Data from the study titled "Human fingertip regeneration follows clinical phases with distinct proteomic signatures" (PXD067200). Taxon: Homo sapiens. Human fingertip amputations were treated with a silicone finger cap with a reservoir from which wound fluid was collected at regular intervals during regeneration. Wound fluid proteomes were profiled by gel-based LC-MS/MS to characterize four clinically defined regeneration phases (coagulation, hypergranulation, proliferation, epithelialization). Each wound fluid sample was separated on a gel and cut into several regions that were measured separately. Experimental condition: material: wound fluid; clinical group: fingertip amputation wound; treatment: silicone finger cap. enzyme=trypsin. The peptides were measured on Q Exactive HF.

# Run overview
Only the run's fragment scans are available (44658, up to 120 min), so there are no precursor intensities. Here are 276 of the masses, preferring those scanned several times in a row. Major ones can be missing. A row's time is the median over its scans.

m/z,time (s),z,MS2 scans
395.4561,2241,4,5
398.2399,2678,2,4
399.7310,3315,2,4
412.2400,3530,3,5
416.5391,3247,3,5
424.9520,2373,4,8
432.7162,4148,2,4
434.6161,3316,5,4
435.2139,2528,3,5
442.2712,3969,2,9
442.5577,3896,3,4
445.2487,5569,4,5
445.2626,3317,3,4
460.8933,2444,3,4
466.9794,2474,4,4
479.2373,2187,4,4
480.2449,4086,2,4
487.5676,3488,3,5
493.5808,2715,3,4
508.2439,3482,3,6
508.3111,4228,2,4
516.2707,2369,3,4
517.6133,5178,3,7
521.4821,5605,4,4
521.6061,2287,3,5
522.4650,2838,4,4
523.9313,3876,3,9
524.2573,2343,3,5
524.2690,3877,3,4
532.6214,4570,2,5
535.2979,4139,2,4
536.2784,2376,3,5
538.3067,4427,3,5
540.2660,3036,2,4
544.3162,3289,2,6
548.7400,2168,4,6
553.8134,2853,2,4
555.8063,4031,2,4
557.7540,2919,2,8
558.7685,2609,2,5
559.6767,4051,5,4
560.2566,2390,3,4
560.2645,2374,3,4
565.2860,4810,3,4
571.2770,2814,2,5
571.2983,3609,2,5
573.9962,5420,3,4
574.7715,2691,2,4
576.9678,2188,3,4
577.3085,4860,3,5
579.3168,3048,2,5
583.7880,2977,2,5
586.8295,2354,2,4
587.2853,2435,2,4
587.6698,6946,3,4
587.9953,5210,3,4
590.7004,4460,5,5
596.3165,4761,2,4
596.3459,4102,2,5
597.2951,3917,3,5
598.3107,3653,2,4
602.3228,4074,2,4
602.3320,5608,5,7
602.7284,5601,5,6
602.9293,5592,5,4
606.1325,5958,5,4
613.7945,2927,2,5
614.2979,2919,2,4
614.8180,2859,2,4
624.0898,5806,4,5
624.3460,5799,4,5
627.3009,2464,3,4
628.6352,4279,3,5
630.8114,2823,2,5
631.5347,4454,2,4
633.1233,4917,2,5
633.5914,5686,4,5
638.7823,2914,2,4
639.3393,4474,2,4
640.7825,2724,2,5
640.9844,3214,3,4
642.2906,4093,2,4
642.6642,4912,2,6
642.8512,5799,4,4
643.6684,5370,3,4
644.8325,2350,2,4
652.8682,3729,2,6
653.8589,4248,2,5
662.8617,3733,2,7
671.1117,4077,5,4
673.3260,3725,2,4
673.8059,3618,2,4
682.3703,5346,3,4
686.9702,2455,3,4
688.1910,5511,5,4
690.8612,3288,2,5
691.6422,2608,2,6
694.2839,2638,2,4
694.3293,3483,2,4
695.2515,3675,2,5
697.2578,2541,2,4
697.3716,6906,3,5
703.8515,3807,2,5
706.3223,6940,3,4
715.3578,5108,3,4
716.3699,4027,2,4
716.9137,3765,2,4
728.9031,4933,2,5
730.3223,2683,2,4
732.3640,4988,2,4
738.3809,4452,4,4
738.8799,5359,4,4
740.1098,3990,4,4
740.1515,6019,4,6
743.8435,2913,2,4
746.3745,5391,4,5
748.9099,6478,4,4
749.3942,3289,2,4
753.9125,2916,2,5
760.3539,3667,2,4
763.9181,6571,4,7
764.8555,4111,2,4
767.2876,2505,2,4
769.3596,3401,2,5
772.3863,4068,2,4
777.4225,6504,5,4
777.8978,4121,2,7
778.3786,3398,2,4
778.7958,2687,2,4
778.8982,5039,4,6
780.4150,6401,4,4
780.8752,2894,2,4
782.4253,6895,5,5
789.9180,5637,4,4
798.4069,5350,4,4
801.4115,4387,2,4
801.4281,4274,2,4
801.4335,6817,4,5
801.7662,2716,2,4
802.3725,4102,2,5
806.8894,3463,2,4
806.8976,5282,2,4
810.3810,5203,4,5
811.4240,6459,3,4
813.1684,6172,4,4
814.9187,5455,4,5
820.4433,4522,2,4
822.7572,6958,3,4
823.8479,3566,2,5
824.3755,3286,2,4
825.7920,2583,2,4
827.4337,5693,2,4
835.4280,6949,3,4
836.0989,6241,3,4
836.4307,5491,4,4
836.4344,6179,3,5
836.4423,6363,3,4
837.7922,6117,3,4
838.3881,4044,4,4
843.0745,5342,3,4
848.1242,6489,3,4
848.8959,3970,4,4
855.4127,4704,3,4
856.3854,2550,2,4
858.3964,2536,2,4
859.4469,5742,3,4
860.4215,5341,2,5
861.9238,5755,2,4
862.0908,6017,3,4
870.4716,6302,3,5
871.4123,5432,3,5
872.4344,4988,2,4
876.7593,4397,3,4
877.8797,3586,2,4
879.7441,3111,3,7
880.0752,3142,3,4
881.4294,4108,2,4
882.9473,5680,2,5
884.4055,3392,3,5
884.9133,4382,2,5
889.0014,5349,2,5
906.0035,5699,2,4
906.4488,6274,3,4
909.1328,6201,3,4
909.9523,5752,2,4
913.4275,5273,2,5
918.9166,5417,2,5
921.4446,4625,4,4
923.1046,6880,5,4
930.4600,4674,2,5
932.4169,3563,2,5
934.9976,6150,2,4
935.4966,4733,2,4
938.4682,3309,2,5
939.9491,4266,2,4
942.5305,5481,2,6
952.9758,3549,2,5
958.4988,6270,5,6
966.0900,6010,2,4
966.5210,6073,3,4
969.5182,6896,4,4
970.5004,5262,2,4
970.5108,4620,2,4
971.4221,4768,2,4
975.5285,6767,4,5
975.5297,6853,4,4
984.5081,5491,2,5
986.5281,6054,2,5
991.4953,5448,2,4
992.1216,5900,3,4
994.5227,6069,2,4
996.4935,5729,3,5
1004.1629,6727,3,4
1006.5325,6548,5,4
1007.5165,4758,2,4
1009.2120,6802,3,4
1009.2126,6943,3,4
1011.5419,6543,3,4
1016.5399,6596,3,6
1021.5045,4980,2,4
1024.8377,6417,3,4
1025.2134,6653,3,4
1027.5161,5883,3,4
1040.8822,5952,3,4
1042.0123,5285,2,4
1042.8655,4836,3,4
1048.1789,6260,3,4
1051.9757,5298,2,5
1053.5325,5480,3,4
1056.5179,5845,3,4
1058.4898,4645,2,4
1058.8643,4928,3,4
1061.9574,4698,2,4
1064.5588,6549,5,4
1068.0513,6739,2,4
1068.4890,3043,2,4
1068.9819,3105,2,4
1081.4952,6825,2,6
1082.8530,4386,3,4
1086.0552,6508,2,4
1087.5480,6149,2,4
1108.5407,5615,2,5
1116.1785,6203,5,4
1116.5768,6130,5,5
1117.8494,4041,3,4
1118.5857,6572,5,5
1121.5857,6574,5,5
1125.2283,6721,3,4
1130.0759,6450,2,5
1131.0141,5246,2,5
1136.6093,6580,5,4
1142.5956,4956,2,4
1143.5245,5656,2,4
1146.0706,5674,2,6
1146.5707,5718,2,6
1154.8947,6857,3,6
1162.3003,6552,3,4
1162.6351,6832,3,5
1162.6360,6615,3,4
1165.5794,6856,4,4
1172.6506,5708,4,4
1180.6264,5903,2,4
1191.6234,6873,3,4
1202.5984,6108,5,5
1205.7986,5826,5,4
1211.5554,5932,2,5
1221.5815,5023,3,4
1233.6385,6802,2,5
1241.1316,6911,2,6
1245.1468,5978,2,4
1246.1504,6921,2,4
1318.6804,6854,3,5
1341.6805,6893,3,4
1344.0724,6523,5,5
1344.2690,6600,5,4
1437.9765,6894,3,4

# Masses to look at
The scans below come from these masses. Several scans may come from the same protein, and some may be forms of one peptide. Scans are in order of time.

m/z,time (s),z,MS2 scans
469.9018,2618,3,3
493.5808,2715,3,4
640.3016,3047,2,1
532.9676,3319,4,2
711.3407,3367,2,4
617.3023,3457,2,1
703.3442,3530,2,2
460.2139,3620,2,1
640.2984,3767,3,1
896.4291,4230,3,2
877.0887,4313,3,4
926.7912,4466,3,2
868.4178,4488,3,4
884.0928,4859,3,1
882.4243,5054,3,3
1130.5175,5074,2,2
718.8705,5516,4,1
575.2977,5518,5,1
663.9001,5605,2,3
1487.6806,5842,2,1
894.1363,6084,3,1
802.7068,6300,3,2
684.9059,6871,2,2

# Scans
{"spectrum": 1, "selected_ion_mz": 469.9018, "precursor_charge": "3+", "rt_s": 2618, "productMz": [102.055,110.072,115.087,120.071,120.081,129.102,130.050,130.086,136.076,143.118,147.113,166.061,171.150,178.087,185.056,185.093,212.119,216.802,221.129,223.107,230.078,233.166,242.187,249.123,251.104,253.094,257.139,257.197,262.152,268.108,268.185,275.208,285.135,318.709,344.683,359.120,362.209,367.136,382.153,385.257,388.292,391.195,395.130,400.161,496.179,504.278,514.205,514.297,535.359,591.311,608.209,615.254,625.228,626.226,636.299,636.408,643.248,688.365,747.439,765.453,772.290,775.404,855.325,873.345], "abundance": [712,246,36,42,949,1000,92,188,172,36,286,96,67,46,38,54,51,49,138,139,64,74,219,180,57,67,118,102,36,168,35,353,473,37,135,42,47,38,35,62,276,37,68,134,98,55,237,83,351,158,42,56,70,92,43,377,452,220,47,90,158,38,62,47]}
Peptide: FHDNEETFLKK 0.99
Peak identities: 129.102 [y1-H2O] | 120.081 [imm(F)] | 102.055 [imm(E)] | 285.135 [b2] | 643.248 [b5] | 636.408 [y5] | 275.208 [y2] | 535.359 [y4] | 147.113 [y1] | 388.292 [y3] | 110.072 [imm(H)] | 514.205 [b4] | 242.187 [int. LK] | 130.086 [y1-NH3] | 249.123 [int. TF] | 772.290 [b6] | 221.129 [int. TF-CO] | 400.161 [b3] | 257.139 [a2] | 257.197 [y2-H2O] | 496.179 [int. HDNE] | 626.226 [b5-NH3] | 765.453 [y6] | 253.094 [int. HD] | 230.078 [int. DN] | 855.325 [b7-H2O] | 615.254 [a5] | 873.345 [b7] | 747.439 [y6-H2O] | 362.209 [int. TFL] | 359.120 [int. DNE] | 367.136 [int. HDN] | 318.709 [y5²⁺] | 382.153 [b3-H2O] | 268.185 [y4²⁺]

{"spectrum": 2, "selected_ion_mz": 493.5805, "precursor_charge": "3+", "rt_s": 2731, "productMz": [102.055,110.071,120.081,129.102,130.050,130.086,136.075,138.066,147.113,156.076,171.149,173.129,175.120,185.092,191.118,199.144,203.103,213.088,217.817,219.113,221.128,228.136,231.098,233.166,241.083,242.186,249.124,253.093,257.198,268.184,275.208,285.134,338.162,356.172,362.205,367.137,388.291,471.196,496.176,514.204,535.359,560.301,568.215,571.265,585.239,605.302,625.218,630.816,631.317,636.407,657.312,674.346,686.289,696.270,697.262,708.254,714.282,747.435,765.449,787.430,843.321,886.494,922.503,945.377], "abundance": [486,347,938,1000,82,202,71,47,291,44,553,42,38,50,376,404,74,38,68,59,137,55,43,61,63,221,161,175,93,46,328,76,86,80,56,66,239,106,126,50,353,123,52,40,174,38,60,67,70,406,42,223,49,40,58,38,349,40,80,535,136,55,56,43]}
Relative to scan 1, the neutral mass is about 71.04 Da heavier. Shared peaks include scan 1's y1, y2, y3, y4, y4²⁺, y5 and y6. Moved by the same mass: scan 1's b2 to 356.172 (b3 here), b3 to 471.196 (b4 here), b4 to 585.239 (b5 here), b5 to 714.282 (b6 here), b6 to 843.321 (b7 here).
Peptide: AFHDNEETFLKK 0.99
Peak identities: 129.102 [y1-H2O] | 120.081 [imm(F)] | 102.055 [imm(E)] | 636.407 [y5] | 191.118 [a2] | 535.359 [y4] | 714.282 [b6] | 110.071 [imm(H)] | 275.208 [y2] | 147.113 [y1] | 388.291 [y3] | 242.186 [int. LK] | 130.086 [y1-NH3] | 253.093 [int. HD] | 585.239 [b5] | 249.124 [int. TF] | 221.128 [int. TF-CO] | 843.321 [b7] | 496.176 [int. HDNE] | 471.196 [b4] | 257.198 [y2-H2O] | 338.162 [b3-H2O] | 356.172 [b3] | 765.449 [y6] | 285.134 [int. FH] | 203.103 [int. ET-CO] | 631.317 [y10²⁺ isotope] | 630.816 [y10²⁺] | 367.137 [int. HDN] | 219.113 [b2] | 697.262 [b6-NH3] | 362.205 [int. TFL] | 568.215 [b5-NH3] | 514.204 [int. FHDN] | 686.289 [a6] | 268.184 [y4²⁺] | 231.098 [int. ET] | 747.435 [y6-H2O] | 696.270 [b6-H2O] | 213.088 [int. ET-H2O]

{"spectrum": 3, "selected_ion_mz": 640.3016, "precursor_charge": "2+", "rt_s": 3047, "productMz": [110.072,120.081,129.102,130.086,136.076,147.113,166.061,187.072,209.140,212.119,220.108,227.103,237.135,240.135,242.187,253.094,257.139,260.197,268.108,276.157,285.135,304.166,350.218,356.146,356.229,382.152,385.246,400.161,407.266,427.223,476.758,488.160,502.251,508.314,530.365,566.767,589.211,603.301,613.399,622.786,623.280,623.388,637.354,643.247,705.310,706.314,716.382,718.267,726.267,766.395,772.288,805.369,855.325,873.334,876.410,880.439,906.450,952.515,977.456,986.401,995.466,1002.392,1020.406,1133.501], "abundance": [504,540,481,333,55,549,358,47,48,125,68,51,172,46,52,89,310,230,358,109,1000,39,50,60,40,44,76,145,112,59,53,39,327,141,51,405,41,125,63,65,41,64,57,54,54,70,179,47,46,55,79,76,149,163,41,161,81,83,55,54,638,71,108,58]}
Relative to scan 1, this peptide measures about 128.09 Da lighter. Shared peaks include scan 1's b2, b3, b5, b6, b7 and y1. Shifted by that mass: that scan's y3 to 260.197 (y2 here), y4 to 407.266 (y3 here), y5 to 508.314 (y4 here), y6 to 637.354 (y5 here).
Peptide: FHDNEETFLK 0.99
Peak identities: 285.135 [b2] | 995.466 [y8] | 147.113 [y1] | 120.081 [imm(F)] | 110.072 [imm(H)] | 129.102 [y1-H2O] | 566.767 [y9²⁺] | 130.086 [y1-NH3] | 257.139 [a2] | 260.197 [y2] | 873.334 [b7] | 880.439 [y7] | 855.325 [b7-H2O] | 400.161 [b3] | 508.314 [y4] | 407.266 [y3] | 1020.406 [b8] | 253.094 [int. HD] | 772.288 [b6] | 1002.392 [b8-H2O] | 1133.501 [b9] | 637.354 [y5] | 977.456 [y8-H2O] | 766.395 [y6] | 643.247 [b5] | 242.187 [y2-H2O] | 382.152 [b3-H2O] | 488.160 [int. DNEE]

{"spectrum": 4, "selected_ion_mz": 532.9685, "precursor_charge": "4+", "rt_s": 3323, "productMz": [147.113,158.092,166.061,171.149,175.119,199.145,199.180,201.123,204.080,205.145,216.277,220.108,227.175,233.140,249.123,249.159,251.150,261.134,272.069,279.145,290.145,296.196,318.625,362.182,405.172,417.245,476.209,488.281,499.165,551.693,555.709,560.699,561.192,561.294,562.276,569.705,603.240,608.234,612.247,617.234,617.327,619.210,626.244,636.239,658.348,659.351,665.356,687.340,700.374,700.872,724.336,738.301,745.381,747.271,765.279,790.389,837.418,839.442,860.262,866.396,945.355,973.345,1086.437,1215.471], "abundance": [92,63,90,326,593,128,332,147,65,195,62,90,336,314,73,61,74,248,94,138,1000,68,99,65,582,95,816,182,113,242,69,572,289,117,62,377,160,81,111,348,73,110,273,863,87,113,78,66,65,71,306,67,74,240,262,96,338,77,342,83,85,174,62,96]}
Peptide: (ac)-VHTEC(cam)C(cam)HGDLLEC(cam)ADDR 0.90
Peak identities: 290.145 [y2] | 636.239 [y5] | 476.209 [y4] | 175.119 [y1] | 405.172 [y3] | 560.699 [b9-H2O²⁺] | 569.705 [b9²⁺] | 227.175 [int. LL] | 199.180 [int. LL-CO] | 626.244 [b10²⁺] | 765.279 [y6] | 261.134 [b2-H2O] | 747.271 [y6-H2O] | 279.145 [b2] | 619.210 [y5-NH3] | 318.625 [y5²⁺] | 251.150 [a2] | 738.301 [b12-H2O²⁺] | 362.182 [b3-H2O] | 158.092 [y1-NH3]

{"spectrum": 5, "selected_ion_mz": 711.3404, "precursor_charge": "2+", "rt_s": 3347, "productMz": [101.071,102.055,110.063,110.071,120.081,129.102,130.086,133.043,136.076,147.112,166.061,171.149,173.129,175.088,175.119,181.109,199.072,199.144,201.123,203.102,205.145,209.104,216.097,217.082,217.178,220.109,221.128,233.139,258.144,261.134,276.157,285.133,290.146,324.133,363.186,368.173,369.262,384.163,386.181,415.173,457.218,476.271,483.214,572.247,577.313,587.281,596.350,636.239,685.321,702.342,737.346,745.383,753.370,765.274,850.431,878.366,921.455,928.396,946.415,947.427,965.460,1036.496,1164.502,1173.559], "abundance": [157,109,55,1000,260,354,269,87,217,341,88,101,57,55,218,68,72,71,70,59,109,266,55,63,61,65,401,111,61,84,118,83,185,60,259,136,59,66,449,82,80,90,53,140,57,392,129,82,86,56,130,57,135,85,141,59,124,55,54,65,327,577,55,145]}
Peptide: TFHADIC(cam)TLSEK 0.99
Peak identities: 110.071 [imm(H)] | 1036.496 [y9] | 386.181 [b3] | 221.128 [a2] | 587.281 [y10²⁺] | 129.102 [y1-H2O] | 147.112 [y1] | 965.460 [y8] | 130.086 [y1-NH3] | 209.104 [int. HA] | 120.081 [imm(F)] | 363.186 [y3] | 1173.559 [y10] | 850.431 [y7] | 572.247 [b5] | 368.173 [b3-H2O] | 737.346 [y6] | 276.157 [y2] | 102.055 [imm(E)] | 476.271 [y4] | 133.043 [imm(C(cam))] | 685.321 [b6] | 285.133 [int. FH] | 457.218 [b4] | 199.072 [int. SE-H2O] | 201.123 [int. LS] | 181.109 [int. HA-CO] | 947.427 [b8 isotope] | 217.082 [int. SE] | 258.144 [y2-H2O] | 577.313 [y5] | 173.129 [int. LS-CO] | 702.342 [parent-H2O²⁺] | 928.396 [b8-H2O] | 946.415 [b8]

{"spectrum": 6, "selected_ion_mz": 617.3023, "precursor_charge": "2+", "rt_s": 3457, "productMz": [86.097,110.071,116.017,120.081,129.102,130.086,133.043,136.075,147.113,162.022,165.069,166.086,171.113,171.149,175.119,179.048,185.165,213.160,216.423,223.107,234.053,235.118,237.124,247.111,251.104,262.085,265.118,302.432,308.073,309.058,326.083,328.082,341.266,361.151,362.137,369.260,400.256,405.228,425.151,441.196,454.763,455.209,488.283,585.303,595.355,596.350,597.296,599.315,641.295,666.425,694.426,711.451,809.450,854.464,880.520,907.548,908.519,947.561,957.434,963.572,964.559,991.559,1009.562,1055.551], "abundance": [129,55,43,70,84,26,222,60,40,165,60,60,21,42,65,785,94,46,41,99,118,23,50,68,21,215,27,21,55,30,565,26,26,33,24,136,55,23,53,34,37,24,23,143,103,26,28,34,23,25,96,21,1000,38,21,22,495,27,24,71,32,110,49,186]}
Peptide: LVRPEVDVM(ox)C(cam) 0.99
Peak identities: 809.450 [b7] | 179.048 [y1] | 326.083 [y2] | 908.519 [b8] | 133.043 [imm(C(cam))] | 262.085 [y2-CH4SO] | 1055.551 [b9] | 585.303 [parent-CH4SO²⁺] | 369.260 [b3] | 86.097 [imm(L/I)] | 991.559 [b9-CH4SO] | 595.355 [b5] | 694.426 [b6] | 185.165 [a2] | 247.111 [int. VM(ox)] | 308.073 [y2-H2O] | 425.151 [y3] | 213.160 [b2] | 454.763 [b8²⁺] | 441.196 [int. PEVD] | 361.151 [y3-CH4SO] | 341.266 [a3] | 666.425 [a6] | 362.137 [int. DVM(ox)] | 405.228 [b7²⁺] | 880.520 [a8]

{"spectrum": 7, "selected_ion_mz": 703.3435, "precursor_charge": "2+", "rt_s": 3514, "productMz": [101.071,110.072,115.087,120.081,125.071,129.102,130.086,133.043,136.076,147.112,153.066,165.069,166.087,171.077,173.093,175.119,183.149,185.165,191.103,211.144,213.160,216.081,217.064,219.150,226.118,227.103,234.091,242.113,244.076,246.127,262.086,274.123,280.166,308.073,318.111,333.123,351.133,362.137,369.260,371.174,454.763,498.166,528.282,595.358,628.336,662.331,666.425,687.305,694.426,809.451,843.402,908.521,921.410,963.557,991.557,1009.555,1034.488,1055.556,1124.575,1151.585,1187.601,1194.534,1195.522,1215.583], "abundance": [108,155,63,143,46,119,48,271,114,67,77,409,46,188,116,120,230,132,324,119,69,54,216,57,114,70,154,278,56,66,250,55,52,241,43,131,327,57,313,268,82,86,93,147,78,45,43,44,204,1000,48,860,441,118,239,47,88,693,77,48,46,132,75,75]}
Relative to scan 6, the neutral mass is about 172.08 Da heavier. Shared peaks include that scan's b2, b3, b5, b6, b7, b8, b8²⁺ and b9. Moved by the same mass: that scan's y1 to 351.133 (y3 here), y2 to 498.166 (y4 here).
Peptide: LVRPEVDVM(ox)C(cam)TA 0.99
Peak identities: 809.451 [b7] | 908.521 [b8] | 1055.556 [b9] | 351.133 [y3] | 191.103 [y2] | 369.260 [b3] | 133.043 [imm(C(cam))] | 262.086 [int. C(cam)T] | 308.073 [int. M(ox)C(cam)] | 991.557 [b9-CH4SO] | 694.426 [b6] | 234.091 [int. C(cam)T-CO] | 595.358 [b5] | 185.165 [a2] | 333.123 [y3-H2O] | 173.093 [y2-H2O] | 528.282 [b9²⁺] | 498.166 [y4] | 454.763 [b8²⁺] | 1215.583 [b10] | 227.103 [int. PE] | 213.160 [b2] | 362.137 [int. DVM(ox)] | 244.076 [int. C(cam)T-H2O] | 1151.585 [b10-CH4SO] | 687.305 [int. PEVDVM(ox)] | 666.425 [a6]

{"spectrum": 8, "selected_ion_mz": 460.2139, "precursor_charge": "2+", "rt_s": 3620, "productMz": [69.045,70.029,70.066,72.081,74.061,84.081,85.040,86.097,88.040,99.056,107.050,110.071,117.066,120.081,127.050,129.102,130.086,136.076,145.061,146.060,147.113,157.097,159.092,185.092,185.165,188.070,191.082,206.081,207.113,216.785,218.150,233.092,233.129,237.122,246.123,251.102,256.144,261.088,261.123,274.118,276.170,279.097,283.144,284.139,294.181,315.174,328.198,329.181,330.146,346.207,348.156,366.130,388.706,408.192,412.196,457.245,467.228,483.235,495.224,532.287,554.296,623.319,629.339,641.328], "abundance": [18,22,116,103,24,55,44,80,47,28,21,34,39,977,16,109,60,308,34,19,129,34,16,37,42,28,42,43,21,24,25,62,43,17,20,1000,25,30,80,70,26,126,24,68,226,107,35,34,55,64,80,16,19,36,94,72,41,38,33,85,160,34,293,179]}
Peptide: DYSPYFK 0.98
Peak identities: 251.102 [a2] | 120.081 [imm(F)] | 136.076 [imm(Y)] | 294.181 [y2] | 641.328 [y5] | 554.296 [y4] | 147.113 [y1] | 279.097 [b2] | 70.066 [imm(P)] | 129.102 [y1-H2O] | 348.156 [int. YSP] | 261.123 [int. PY] | 457.245 [y3] | 130.086 [y1-NH3] | 330.146 [int. YSP-H2O] | 84.081 [imm(K-NH3)] | 88.040 [a1] | 233.129 [int. PY-CO] | 185.092 [int. SP] | 408.192 [int. PYF] | 623.319 [y5-H2O] | 157.097 [int. SP-CO] | 495.224 [int. SPYF] | 261.088 [b2-H2O] | 276.170 [y2-H2O] | 366.130 [b3]

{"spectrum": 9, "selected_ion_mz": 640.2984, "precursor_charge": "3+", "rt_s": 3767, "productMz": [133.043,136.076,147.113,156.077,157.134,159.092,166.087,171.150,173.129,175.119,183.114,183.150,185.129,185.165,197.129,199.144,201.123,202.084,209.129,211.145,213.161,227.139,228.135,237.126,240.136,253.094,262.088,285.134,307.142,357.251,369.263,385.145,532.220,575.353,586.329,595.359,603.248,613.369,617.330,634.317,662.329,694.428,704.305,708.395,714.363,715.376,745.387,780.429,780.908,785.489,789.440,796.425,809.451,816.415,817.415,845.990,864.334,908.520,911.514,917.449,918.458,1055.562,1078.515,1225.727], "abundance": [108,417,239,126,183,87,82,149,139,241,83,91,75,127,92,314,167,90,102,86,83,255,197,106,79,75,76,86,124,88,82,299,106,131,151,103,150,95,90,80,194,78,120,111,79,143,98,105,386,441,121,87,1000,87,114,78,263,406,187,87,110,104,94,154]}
Against scan 7, this peptide measures about 513.20 Da heavier. The peaks in common include scan 7's b2, b3, b5, b6, b7, b8 and b9. Shifted by that mass: scan 7's y2 to 704.305 (y6 here), y3 to 864.334 (y7 here).
Peptide: LVRPEVDVM(ox)C(cam)TAFHDN 0.99
Peak identities: 809.451 [b7] | 908.520 [b8] | 385.145 [y3] | 864.334 [y7] | 603.248 [y5] | 185.165 [a2] | 704.305 [y6] | 133.043 [imm(C(cam))] | 532.220 [y4] | 1055.562 [b9] | 595.359 [b5] | 213.161 [b2] | 369.263 [b3] | 694.428 [b6]

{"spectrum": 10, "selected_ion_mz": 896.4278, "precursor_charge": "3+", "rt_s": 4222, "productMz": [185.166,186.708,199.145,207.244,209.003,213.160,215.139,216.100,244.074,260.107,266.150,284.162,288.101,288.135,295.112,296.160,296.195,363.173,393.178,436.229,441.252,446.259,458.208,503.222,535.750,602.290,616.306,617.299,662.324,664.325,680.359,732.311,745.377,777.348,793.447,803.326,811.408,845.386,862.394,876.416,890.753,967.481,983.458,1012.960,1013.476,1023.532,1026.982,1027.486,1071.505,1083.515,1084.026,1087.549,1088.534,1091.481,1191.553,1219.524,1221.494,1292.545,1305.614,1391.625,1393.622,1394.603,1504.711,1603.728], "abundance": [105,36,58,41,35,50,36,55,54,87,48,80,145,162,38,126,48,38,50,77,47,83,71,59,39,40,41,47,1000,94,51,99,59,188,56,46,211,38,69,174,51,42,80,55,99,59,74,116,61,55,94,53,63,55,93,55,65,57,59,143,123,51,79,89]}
Peptide: GTFSQLSELHC(cam)DK(cm)LHVDPENFR 0.35
Peak identities: 662.324 [y5] | 777.348 [y6] | 876.416 [y7] | 288.135 [b3-H2O] | 1027.486 [y16²⁺] | 1013.476 [y8] | 1084.026 [y17²⁺] | 1191.553 [y19²⁺] | 436.229 [y3] | 503.222 [b5-H2O] | 1083.515 [b10-NH3] | 890.753 [parent-NH3³⁺] | 393.178 [b4] | 617.299 [b6-NH3] | 616.306 [b6-H2O]

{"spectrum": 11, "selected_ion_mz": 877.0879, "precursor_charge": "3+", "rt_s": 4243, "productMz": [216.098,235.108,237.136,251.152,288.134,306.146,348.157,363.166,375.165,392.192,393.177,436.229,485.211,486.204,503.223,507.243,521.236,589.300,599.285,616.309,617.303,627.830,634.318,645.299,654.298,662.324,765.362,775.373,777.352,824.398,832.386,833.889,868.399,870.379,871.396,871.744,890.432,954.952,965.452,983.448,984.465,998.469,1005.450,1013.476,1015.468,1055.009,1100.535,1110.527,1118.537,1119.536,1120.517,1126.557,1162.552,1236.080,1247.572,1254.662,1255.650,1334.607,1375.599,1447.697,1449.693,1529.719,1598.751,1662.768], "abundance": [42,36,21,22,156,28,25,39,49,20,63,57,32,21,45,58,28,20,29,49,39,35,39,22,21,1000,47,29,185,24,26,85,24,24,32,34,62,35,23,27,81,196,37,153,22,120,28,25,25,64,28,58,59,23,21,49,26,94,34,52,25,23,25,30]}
Peptide: GTFSQLSELHC(cam)DKLHVDPENFR 0.99
Peak identities: 662.324 [y5] | 998.469 [y16²⁺] | 777.352 [y6] | 288.134 [b3-H2O] | 1013.476 [y8] | 1055.009 [y17²⁺] | 833.889 [y13²⁺] | 984.465 [b17²⁺] | 393.177 [b4] | 890.432 [y14²⁺] | 1162.552 [y19²⁺] | 1126.557 [y9] | 507.243 [y8²⁺] | 436.229 [y3] | 375.165 [b4-H2O] | 1254.662 [y10] | 616.309 [b6-H2O] | 765.362 [y12²⁺] | 503.223 [b5-H2O] | 216.098 [int. SQ] | 363.166 [int. FSQ] | 634.318 [b6] | 235.108 [int. FS] | 627.830 [y10²⁺] | 954.952 [y15²⁺] | 1375.599 [b12] | 775.373 [y19³⁺] | 306.146 [b3] | 1100.535 [b10] | 521.236 [b5] | 832.386 [b8-H2O] | 1598.751 [b14-H2O] | 1110.527 [y18-NH3²⁺] | 824.398 [y20³⁺] | 1529.719 [y12] | 1236.080 [y20²⁺] | 645.299 [y5-NH3] | 251.152 [int. LH] | 237.136 [int. HV]

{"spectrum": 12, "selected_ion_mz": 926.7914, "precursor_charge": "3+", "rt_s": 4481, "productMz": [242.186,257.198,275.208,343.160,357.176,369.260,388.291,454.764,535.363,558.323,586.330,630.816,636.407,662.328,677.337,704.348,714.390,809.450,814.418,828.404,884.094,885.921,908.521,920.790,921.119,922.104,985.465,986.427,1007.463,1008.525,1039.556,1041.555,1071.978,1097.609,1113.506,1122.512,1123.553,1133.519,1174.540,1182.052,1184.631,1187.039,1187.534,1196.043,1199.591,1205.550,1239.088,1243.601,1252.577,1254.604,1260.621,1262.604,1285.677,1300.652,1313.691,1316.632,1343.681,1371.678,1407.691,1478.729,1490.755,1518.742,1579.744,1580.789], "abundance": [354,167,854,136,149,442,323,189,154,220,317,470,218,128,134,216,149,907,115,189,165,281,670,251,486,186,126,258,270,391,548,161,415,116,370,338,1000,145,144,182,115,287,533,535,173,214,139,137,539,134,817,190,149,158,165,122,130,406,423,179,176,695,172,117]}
Relative to scan 2, the neutral mass is about 1299.63 Da heavier. Shared peaks include scan 2's y2, y3, y4, y5 and y10²⁺. Moved by the same mass: scan 2's b2 to 1518.742 (b13 here).
Peptide: LVRPEVDVMC(cam)TAFHDNEETFLKK 0.99
Peak identities: 1123.553 [y9] | 809.450 [b7] | 275.208 [y2] | 1260.621 [y10] | 1518.742 [b13] | 908.521 [b8] | 1039.556 [b9] | 1252.577 [b21²⁺] | 1196.043 [b20²⁺] | 1187.534 [b20-NH3²⁺] | 921.119 [parent-NH3³⁺] | 630.816 [y10²⁺] | 369.260 [b3] | 1407.691 [y11] | 1071.978 [b18²⁺] | 1371.678 [b12] | 1008.525 [y8] | 1113.506 [b19-H2O²⁺] | 242.186 [int. LK] | 1122.512 [b19²⁺] | 388.291 [y3] | 1187.039 [b20-H2O²⁺] | 885.921 [b15²⁺] | 1007.463 [b17²⁺] | 920.790 [parent-H2O³⁺] | 636.407 [y5] | 704.348 [y11²⁺] | 1205.550 [y20²⁺] | 454.764 [b8²⁺] | 828.404 [b14²⁺] | 1478.729 [y12] | 1490.755 [a13] | 1199.591 [b10] | 257.198 [y2-H2O] | 1300.652 [b11] | 535.363 [y4] | 1243.601 [y10-NH3] | 677.337 [b12-H2O²⁺] | 1343.681 [a12] | 985.465 [y16²⁺] | 1316.632 [b22²⁺]

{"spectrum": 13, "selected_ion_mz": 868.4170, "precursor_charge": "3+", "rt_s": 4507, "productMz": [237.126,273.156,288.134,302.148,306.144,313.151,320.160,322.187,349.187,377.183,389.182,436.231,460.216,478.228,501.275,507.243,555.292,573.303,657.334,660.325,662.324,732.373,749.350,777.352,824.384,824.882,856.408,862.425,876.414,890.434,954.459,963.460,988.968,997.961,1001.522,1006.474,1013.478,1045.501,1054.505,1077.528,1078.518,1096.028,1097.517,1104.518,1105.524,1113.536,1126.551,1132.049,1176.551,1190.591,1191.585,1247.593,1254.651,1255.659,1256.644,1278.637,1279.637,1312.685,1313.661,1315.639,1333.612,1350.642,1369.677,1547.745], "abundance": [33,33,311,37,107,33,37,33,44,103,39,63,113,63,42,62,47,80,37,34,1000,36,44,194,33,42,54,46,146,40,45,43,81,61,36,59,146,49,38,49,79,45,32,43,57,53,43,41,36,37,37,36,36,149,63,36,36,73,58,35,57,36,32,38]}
Peptide: unassigned

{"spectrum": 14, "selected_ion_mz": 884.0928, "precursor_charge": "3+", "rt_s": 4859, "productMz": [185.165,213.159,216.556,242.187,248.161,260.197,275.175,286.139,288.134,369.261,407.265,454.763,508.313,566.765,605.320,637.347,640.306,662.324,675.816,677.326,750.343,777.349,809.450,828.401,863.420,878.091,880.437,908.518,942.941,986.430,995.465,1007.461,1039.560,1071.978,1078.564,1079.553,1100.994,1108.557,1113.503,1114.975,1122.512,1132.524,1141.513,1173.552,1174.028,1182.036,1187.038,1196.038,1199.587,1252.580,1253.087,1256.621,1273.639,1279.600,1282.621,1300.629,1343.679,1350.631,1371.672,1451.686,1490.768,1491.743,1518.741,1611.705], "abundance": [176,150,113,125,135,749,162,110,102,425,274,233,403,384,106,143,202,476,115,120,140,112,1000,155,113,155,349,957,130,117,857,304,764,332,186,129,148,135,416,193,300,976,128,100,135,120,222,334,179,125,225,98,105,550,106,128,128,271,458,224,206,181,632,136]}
Relative to scan 12, the neutral mass is about 128.10 Da lighter. Recurring here: scan 12's b12, b13, b14²⁺, b17²⁺, b18²⁺, b19²⁺, b20²⁺ and b21²⁺. Moved by the same mass: scan 12's y3 to 260.197 (y2 here), y4 to 407.265 (y3 here), y5 to 508.313 (y4 here), y8 to 880.437 (y7 here), y9 to 995.465 (y8 here).
Peptide: LVRPEVDVMC(cam)TAFHDNEETFLK 0.99
Peak identities: 809.450 [b7] | 1132.524 [y9] | 908.518 [b8] | 995.465 [y8] | 1039.560 [b9] | 260.197 [y2] | 1518.741 [b13] | 1279.600 [y10] | 1371.672 [b12] | 369.261 [b3] | 1113.503 [b19-H2O²⁺] | 508.313 [y4] | 566.765 [y9²⁺] | 880.437 [y7] | 1196.038 [b20²⁺] | 1071.978 [b18²⁺] | 1007.461 [b17²⁺] | 1122.512 [b19²⁺] | 407.265 [y3] | 1350.631 [y11] | 454.763 [b8²⁺] | 1253.087 [b21²⁺ isotope] | 1451.686 [y12] | 1187.038 [b20-H2O²⁺] | 640.306 [y10²⁺] | 1199.587 [b10] | 185.165 [a2] | 828.401 [b14²⁺] | 878.091 [parent-H2O³⁺] | 213.159 [b2] | 637.347 [y5] | 1611.705 [y13] | 942.941 [b16²⁺] | 1141.513 [y19²⁺] | 1343.679 [a12] | 1300.629 [b11] | 1252.580 [b21²⁺] | 242.187 [y2-H2O] | 675.816 [y11²⁺] | 863.420 [y7-NH3] | 1282.621 [b11-H2O]

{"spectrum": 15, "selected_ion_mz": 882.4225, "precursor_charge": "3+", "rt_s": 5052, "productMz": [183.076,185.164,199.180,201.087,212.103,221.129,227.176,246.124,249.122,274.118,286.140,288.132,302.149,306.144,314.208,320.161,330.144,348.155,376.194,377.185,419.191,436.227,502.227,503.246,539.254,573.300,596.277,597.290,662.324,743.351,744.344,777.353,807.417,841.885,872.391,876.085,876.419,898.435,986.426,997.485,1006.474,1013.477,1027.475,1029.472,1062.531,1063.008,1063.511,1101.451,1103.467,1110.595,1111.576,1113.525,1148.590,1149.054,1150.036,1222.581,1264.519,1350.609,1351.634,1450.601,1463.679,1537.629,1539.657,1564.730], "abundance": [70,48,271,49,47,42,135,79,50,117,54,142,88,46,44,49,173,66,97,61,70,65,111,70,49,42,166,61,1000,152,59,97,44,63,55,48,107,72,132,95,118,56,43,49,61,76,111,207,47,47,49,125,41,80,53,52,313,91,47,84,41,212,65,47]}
Peptide: GTFSQLSELH(ox)C(cam)DKLHVDPENFR 0.20; GTFSQLSELHC(cam)DKLH(ox)VDPENFR 0.20
Peak identities, assuming the first: 662.324 [y5] | 288.132 [b3-H2O] | 1006.474 [y16²⁺] | 1063.511 [y17²⁺ isotope] | 876.419 [y7] | 777.353 [y6] | 1063.008 [y17²⁺] | 898.435 [y14²⁺] | 436.227 [y3] | 841.885 [y13²⁺] | 1013.477 [y8] | 306.144 [b3]

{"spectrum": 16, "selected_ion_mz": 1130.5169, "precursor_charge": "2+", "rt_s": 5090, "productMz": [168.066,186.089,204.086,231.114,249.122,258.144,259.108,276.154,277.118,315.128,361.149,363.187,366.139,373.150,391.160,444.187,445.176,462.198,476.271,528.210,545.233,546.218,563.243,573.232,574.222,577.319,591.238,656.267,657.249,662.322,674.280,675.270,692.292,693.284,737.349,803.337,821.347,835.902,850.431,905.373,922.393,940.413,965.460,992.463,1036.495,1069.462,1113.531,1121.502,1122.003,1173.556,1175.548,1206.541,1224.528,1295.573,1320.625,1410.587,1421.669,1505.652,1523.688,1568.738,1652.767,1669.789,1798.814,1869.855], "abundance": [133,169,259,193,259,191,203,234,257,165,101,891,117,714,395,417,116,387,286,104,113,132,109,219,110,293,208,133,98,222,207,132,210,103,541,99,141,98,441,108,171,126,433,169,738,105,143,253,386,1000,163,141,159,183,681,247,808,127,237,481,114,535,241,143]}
Relative to scan 5, the neutral mass is about 838.35 Da heavier. The peaks in common include that scan's y3, y4, y5, y6, y7, y8, y9 and y10. Shifted by that mass: scan 5's b3 to 1224.528 (b10 here), b4 to 1295.573 (b11 here), b5 to 1410.587 (b12 here), b6 to 1523.688 (b13 here).
Peptide: EFNAETFTFHADIC(cam)TLSEK 0.99
Peak identities: 1173.556 [y10] | 363.187 [y3] | 1421.669 [y12] | 1036.495 [y9] | 373.150 [b3-H2O] | 1320.625 [y11] | 737.349 [y6] | 1669.789 [y14] | 1568.738 [y13] | 850.431 [y7] | 965.460 [y8] | 444.187 [b4-H2O] | 391.160 [b3] | 462.198 [b4] | 1122.003 [parent-NH3²⁺] | 577.319 [y5] | 476.271 [y4] | 249.122 [a2] | 277.118 [b2] | 1121.502 [parent-H2O²⁺] | 1410.587 [b12] | 1798.814 [y15] | 1523.688 [b13] | 276.154 [y2] | 573.232 [b5-H2O] | 692.292 [b6] | 591.238 [b5] | 674.280 [b6-H2O] | 259.108 [b2-H2O] | 258.144 [y2-H2O] | 1295.573 [b11] | 922.393 [b8-H2O] | 992.463 [y17²⁺] | 315.128 [int. NAE] | 1224.528 [b10] | 1869.855 [y16] | 821.347 [b7-H2O] | 1505.652 [b13-H2O] | 940.413 [b8] | 445.176 [b4-NH3] | 1652.767 [y14-NH3] | 563.243 [a5] | 1069.462 [b9-H2O]

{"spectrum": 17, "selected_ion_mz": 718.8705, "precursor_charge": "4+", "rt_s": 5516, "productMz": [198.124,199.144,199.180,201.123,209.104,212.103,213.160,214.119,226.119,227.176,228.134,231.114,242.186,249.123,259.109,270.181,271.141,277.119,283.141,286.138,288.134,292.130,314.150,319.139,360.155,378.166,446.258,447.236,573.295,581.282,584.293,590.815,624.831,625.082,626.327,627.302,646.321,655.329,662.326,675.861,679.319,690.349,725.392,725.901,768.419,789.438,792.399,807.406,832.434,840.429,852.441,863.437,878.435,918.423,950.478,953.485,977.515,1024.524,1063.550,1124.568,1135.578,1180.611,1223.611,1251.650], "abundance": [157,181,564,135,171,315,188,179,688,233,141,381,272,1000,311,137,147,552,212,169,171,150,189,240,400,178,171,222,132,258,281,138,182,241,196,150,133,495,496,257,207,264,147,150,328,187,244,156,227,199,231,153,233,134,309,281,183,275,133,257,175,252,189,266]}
Peptide: EFTPQMQAAYQKVVAGVANALAHKYH 0.99
Peak identities: 249.123 [a2] | 226.119 [int. PQ] | 277.119 [b2] | 655.329 [y5] | 360.155 [b3-H2O] | 768.419 [y6] | 259.109 [b2-H2O] | 953.485 [y8] | 584.293 [y4] | 1024.524 [y9] | 1251.650 [y12] | 675.861 [y13²⁺] | 1180.611 [y11] | 319.139 [y2] | 832.434 [y23³⁺] | 447.236 [y3] | 626.327 [y12²⁺] | 789.438 [y15²⁺] | 199.144 [int. VV] | 378.166 [b3] | 1135.578 [y21²⁺] | 209.104 [int. AH] | 198.124 [int. PQ-CO] | 725.392 [y14²⁺] | 228.134 [int. VAG] | 590.815 [y11²⁺] | 270.181 [int. VVA]

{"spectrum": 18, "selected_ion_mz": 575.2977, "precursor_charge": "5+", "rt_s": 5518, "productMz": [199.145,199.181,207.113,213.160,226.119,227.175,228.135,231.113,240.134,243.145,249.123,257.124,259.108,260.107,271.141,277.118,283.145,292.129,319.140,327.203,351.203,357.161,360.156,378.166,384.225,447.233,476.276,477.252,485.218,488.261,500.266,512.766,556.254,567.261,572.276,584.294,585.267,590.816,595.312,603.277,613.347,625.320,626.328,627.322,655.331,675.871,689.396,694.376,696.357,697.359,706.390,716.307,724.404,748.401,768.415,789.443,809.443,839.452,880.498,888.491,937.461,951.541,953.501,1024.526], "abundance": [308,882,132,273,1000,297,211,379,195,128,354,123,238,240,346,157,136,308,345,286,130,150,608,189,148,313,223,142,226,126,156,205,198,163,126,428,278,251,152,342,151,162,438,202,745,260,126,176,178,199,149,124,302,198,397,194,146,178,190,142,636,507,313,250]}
The same neutral mass as scan 17, in a different charge state and at about the same time. Shared peaks include that scan's y5, y6, y8, y9, y11²⁺, y12²⁺, y13²⁺ and y15²⁺.
Peptide: EFTPQMQAAYQKVVAGVANALAHKYH 0.99
Peak identities: 226.119 [int. PQ] | 655.331 [y5] | 360.156 [b3-H2O] | 626.328 [y12²⁺] | 584.294 [y4] | 768.415 [y6] | 249.123 [a2] | 271.141 [int. QAA] | 319.140 [y2] | 603.277 [b5] | 953.501 [y8] | 447.233 [y3] | 199.145 [int. VV] | 292.129 [int. YQ] | 327.203 [int. VVAG] | 585.267 [b5-H2O] | 675.871 [y13²⁺] | 590.816 [y11²⁺] | 1024.526 [y9] | 260.107 [int. QM] | 259.108 [b2-H2O] | 485.218 [int. PQMQ] | 228.135 [int. VAG] | 512.766 [y9²⁺] | 556.254 [int. PQMQA] | 789.443 [y15²⁺] | 378.166 [b3] | 839.452 [y7] | 567.261 [y4-NH3] | 277.118 [b2] | 357.161 [int. PQM] | 477.252 [y8²⁺] | 716.307 [b6-H2O] | 257.124 [int. ANA]

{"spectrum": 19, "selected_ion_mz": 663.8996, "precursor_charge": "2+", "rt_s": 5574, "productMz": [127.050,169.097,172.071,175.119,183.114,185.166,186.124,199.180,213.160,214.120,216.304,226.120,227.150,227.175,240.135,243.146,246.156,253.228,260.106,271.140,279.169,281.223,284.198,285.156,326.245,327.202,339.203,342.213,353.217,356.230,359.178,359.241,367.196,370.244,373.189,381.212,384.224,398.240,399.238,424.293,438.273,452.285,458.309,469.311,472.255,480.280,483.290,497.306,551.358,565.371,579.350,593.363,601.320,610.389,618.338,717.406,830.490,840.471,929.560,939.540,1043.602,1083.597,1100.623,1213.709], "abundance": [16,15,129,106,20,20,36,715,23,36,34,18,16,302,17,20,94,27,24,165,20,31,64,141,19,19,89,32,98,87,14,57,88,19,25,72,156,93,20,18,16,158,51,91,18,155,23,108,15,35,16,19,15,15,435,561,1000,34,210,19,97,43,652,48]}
Peptide: LLGNVLVC(cam)VLAR 0.99
Peak identities: 830.490 [y7] | 199.180 [a2] | 1100.623 [y10] | 717.406 [y6] | 618.338 [y5] | 227.175 [b2] | 929.560 [y8] | 271.140 [int. GNV] | 384.224 [int. LGNV] | 480.280 [b5-NH3] | 285.156 [int. LGN] | 172.071 [int. GN] | 497.306 [b5] | 175.119 [y1] | 1043.602 [y9] | 246.156 [y2] | 398.240 [b4] | 469.311 [a5] | 381.212 [b4-NH3] | 284.198 [b3] | 359.241 [y3] | 458.309 [y4] | 1213.709 [y11] | 1083.597 [y10-NH3] | 186.124 [int. NV-CO] | 214.120 [int. NV] | 342.213 [y3-NH3] | 373.189 [int. LVC(cam)] | 260.106 [int. VC(cam)] | 213.160 [int. VL] | 185.166 [int. VL-CO] | 593.363 [b6-NH3] | 370.244 [a4] | 327.202 [int. NVL] | 472.255 [int. VLVC(cam)] | 610.389 [b6]

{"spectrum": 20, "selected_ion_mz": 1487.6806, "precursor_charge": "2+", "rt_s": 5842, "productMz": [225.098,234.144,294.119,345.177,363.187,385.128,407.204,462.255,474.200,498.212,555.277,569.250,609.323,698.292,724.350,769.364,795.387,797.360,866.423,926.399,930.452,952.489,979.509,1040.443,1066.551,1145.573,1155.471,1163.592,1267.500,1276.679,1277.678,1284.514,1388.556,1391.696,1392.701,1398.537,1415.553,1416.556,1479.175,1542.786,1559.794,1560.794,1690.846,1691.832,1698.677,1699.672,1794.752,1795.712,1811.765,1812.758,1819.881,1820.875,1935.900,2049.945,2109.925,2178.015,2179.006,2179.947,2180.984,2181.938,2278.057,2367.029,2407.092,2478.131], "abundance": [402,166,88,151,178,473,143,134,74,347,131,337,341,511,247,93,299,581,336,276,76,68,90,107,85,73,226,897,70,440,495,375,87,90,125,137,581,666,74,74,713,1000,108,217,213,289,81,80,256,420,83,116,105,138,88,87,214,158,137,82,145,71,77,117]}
Peptide: SHC(cam)IAEVENDEMPADLPSLAADFVESK 0.99
Peak identities: 1560.794 [y15 isotope] | 1163.592 [y11] | 1559.794 [y15] | 1416.556 [b12 isotope] | 797.360 [b7] | 1415.553 [b12] | 698.292 [b6] | 1277.678 [y12 isotope] | 385.128 [b3] | 1276.679 [y12] | 1812.758 [b16 isotope] | 225.098 [b2] | 1284.514 [b11] | 498.212 [b4] | 609.323 [y5] | 569.250 [b5] | 866.423 [y8] | 795.387 [y7] | 1699.672 [b15 isotope] | 926.399 [b8] | 1811.765 [b16] | 724.350 [y6] | 1155.471 [b10] | 1698.677 [b15] | 363.187 [y3] | 234.144 [y2] | 2179.947 [b20] | 345.177 [y3-H2O] | 1398.537 [b12-NH3] | 462.255 [y4] | 555.277 [int. PSLAAD] | 1392.701 [y13 isotope] | 1820.875 [y17 isotope] | 1690.846 [y16] | 1040.443 [b9] | 769.364 [a7] | 1391.696 [y13] | 979.509 [y9] | 1819.881 [y17] | 474.200 [int. C(cam)IAE] | 1145.573 [y11-H2O]

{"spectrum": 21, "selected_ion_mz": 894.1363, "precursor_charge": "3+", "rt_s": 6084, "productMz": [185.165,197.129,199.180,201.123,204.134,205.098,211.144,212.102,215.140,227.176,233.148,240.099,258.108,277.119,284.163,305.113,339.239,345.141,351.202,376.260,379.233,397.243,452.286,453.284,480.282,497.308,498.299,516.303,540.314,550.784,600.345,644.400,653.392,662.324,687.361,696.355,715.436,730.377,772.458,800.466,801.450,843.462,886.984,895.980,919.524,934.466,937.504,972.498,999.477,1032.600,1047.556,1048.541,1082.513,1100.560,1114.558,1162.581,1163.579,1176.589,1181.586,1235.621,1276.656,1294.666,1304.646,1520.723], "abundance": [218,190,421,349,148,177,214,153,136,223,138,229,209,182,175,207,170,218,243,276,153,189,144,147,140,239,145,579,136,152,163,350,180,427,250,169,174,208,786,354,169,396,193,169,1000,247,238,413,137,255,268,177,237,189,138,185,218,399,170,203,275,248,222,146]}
Peptide: GFPIKEDFLEQSEQLFGAKPVSLT 0.99
Peak identities: 919.524 [y9] | 772.458 [y8] | 516.303 [y5] | 1176.589 [b10] | 644.400 [y6] | 1276.656 [a11] | 1047.556 [b9] | 1032.600 [y10] | 934.466 [b8] | 1304.646 [b11] | 345.141 [int. EQS] | 730.377 [int. PIKEDF] | 397.243 [int. PVSL] | 205.098 [b2] | 284.163 [int. PVS] | 715.436 [y7] | 339.239 [int. PIK] | 696.355 [b12²⁺] | 1520.723 [b13] | 498.299 [y5-H2O] | 233.148 [y2] | 215.140 [y2-H2O]

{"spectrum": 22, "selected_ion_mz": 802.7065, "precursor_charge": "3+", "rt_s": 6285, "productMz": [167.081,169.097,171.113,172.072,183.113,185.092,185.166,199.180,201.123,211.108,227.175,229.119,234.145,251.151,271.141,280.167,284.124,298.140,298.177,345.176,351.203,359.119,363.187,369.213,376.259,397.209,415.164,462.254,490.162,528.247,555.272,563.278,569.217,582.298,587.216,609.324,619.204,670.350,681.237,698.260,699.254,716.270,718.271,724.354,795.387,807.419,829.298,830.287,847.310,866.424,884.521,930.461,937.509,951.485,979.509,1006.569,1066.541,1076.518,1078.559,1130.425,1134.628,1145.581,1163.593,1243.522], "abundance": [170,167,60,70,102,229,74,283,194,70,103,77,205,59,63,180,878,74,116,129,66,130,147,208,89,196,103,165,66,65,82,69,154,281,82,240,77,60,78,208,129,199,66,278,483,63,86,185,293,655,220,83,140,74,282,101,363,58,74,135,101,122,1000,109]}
Against scan 20, the neutral mass is about 568.25 Da lighter. The peaks in common include scan 20's y3, y4, y5, y6, y7, y8, y9 and y11. Shifted by that mass: that scan's b11 to 716.270 (b6 here), b12 to 847.310 (b7 here), b15 to 1130.425 (b10 here), b16 to 1243.522 (b11 here).
Peptide: EVENDEMPADLPSLAADFVESK 0.99
Peak identities: 1163.593 [y11] | 284.124 [int. PAD] | 866.424 [y8] | 795.387 [y7] | 1066.541 [y10] | 847.310 [b7] | 979.509 [y9] | 582.298 [y11²⁺] | 724.354 [y6] | 609.324 [y5] | 185.092 [int. PS] | 369.213 [int. PSLA] | 698.260 [b6-H2O] | 234.145 [y2] | 716.270 [b6] | 397.209 [int. PADL] | 201.123 [a2] | 830.287 [b7-NH3] | 280.167 [int. LPS-H2O] | 167.081 [int. PS-H2O] | 169.097 [int. PA] | 462.254 [y4] | 569.217 [b5-H2O] | 363.187 [y3] | 1130.425 [b10] | 359.119 [int. END] | 345.176 [y3-H2O] | 699.254 [b6-NH3] | 1145.581 [y11-H2O] | 298.177 [int. LPS] | 1243.522 [b11] | 415.164 [int. MPAD] | 829.298 [b7-H2O] | 229.119 [b2] | 211.108 [b2-H2O] | 490.162 [int. NDEM]

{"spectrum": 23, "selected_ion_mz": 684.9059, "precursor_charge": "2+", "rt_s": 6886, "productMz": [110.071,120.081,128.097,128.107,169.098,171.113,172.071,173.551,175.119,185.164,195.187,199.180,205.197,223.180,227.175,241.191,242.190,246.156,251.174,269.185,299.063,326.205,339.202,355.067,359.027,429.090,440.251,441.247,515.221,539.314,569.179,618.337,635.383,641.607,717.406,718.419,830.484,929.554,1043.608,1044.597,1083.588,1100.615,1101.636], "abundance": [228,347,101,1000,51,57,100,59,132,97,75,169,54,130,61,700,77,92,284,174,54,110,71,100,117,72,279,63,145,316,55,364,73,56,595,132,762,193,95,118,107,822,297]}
Relative to scan 19, the neutral mass is about 42.01 Da heavier. Recurring here: that scan's y1, y2, y5, y6, y7, y8, y9 and y10. Moved by the same mass: scan 19's b2 to 269.185, b3 to 326.205, b4 to 440.251, b5 to 539.314.
Peptide: (ac)-LLGNVLVC(cam)VLAR 0.75
Peak identities: 128.107 [a1] | 1100.615 [y10] | 830.484 [y7] | 241.191 [a2] | 717.406 [y6] | 618.337 [y5] | 539.314 [b5] | 251.174 [b2-H2O] | 440.251 [b4] | 929.554 [y8] | 269.185 [b2] | 175.119 [y1] | 326.205 [b3] | 1083.588 [y10-NH3] | 172.071 [int. GN] | 1043.608 [y9] | 246.156 [y2] | 635.383 [b6-NH3] | 171.113 [int. LG]

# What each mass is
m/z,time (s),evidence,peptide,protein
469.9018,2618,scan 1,FHDNEETFLKK,ALB
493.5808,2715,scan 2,AFHDNEETFLKK,ALB
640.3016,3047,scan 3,FHDNEETFLK,ALB
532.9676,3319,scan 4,(ac)-VHTEC(cam)C(cam)HGDLLEC(cam)ADDR,ALB
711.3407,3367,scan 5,TFHADIC(cam)TLSEK,ALB
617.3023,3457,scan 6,LVRPEVDVM(ox)C(cam),ALB
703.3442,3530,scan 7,LVRPEVDVM(ox)C(cam)TA,ALB
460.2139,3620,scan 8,DYSPYFK,KRT16 (or a close relative)
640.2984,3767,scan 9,LVRPEVDVM(ox)C(cam)TAFHDN,ALB
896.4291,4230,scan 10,GTFSQLSELHC(cam)DK(cm)LHVDPENFR (only a guess),"HBD (or a close relative), if the peptide is right"
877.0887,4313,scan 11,GTFSQLSELHC(cam)DKLHVDPENFR,HBD (or a close relative)
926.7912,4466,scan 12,LVRPEVDVMC(cam)TAFHDNEETFLKK,ALB
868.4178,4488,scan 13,unknown,-
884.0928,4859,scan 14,LVRPEVDVMC(cam)TAFHDNEETFLK,ALB
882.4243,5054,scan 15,GTFSQLSELH(ox)C(cam)DKLHVDPENFR (only a guess),"HBD (or a close relative), if the peptide is right"
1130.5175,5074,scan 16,EFNAETFTFHADIC(cam)TLSEK,ALB
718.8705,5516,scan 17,EFTPQMQAAYQKVVAGVANALAHKYH,HBD (or a close relative)
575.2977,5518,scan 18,EFTPQMQAAYQKVVAGVANALAHKYH,HBD (or a close relative)
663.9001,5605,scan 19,LLGNVLVC(cam)VLAR,HBD (or a close relative)
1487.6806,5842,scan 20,SHC(cam)IAEVENDEMPADLPSLAADFVESK,ALB
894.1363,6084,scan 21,GFPIKEDFLEQSEQLFGAKPVSLT,SERPINF2
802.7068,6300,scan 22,EVENDEMPADLPSLAADFVESK,ALB
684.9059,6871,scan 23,(ac)-LLGNVLVC(cam)VLAR (uncertain),"HBD (or a close relative), if the peptide is right"

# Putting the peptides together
- Scans 1, 2, 3, 4, 5, 6, 7, 9, 12, 14, 16, 20 and 22: 13 peptides of Albumin (ALB, P02768). These scans cover residues 139-161, 265-281, 311-337 and 525-543 of its 609 residues.
- Scans 11, 17, 18 and 19: 3 peptides of Hemoglobin subunit delta (HBD, P02042). These scans cover residues 84-117 and 122-147 of its 147 residues. Scans 10, 15 and 23 may belong here too.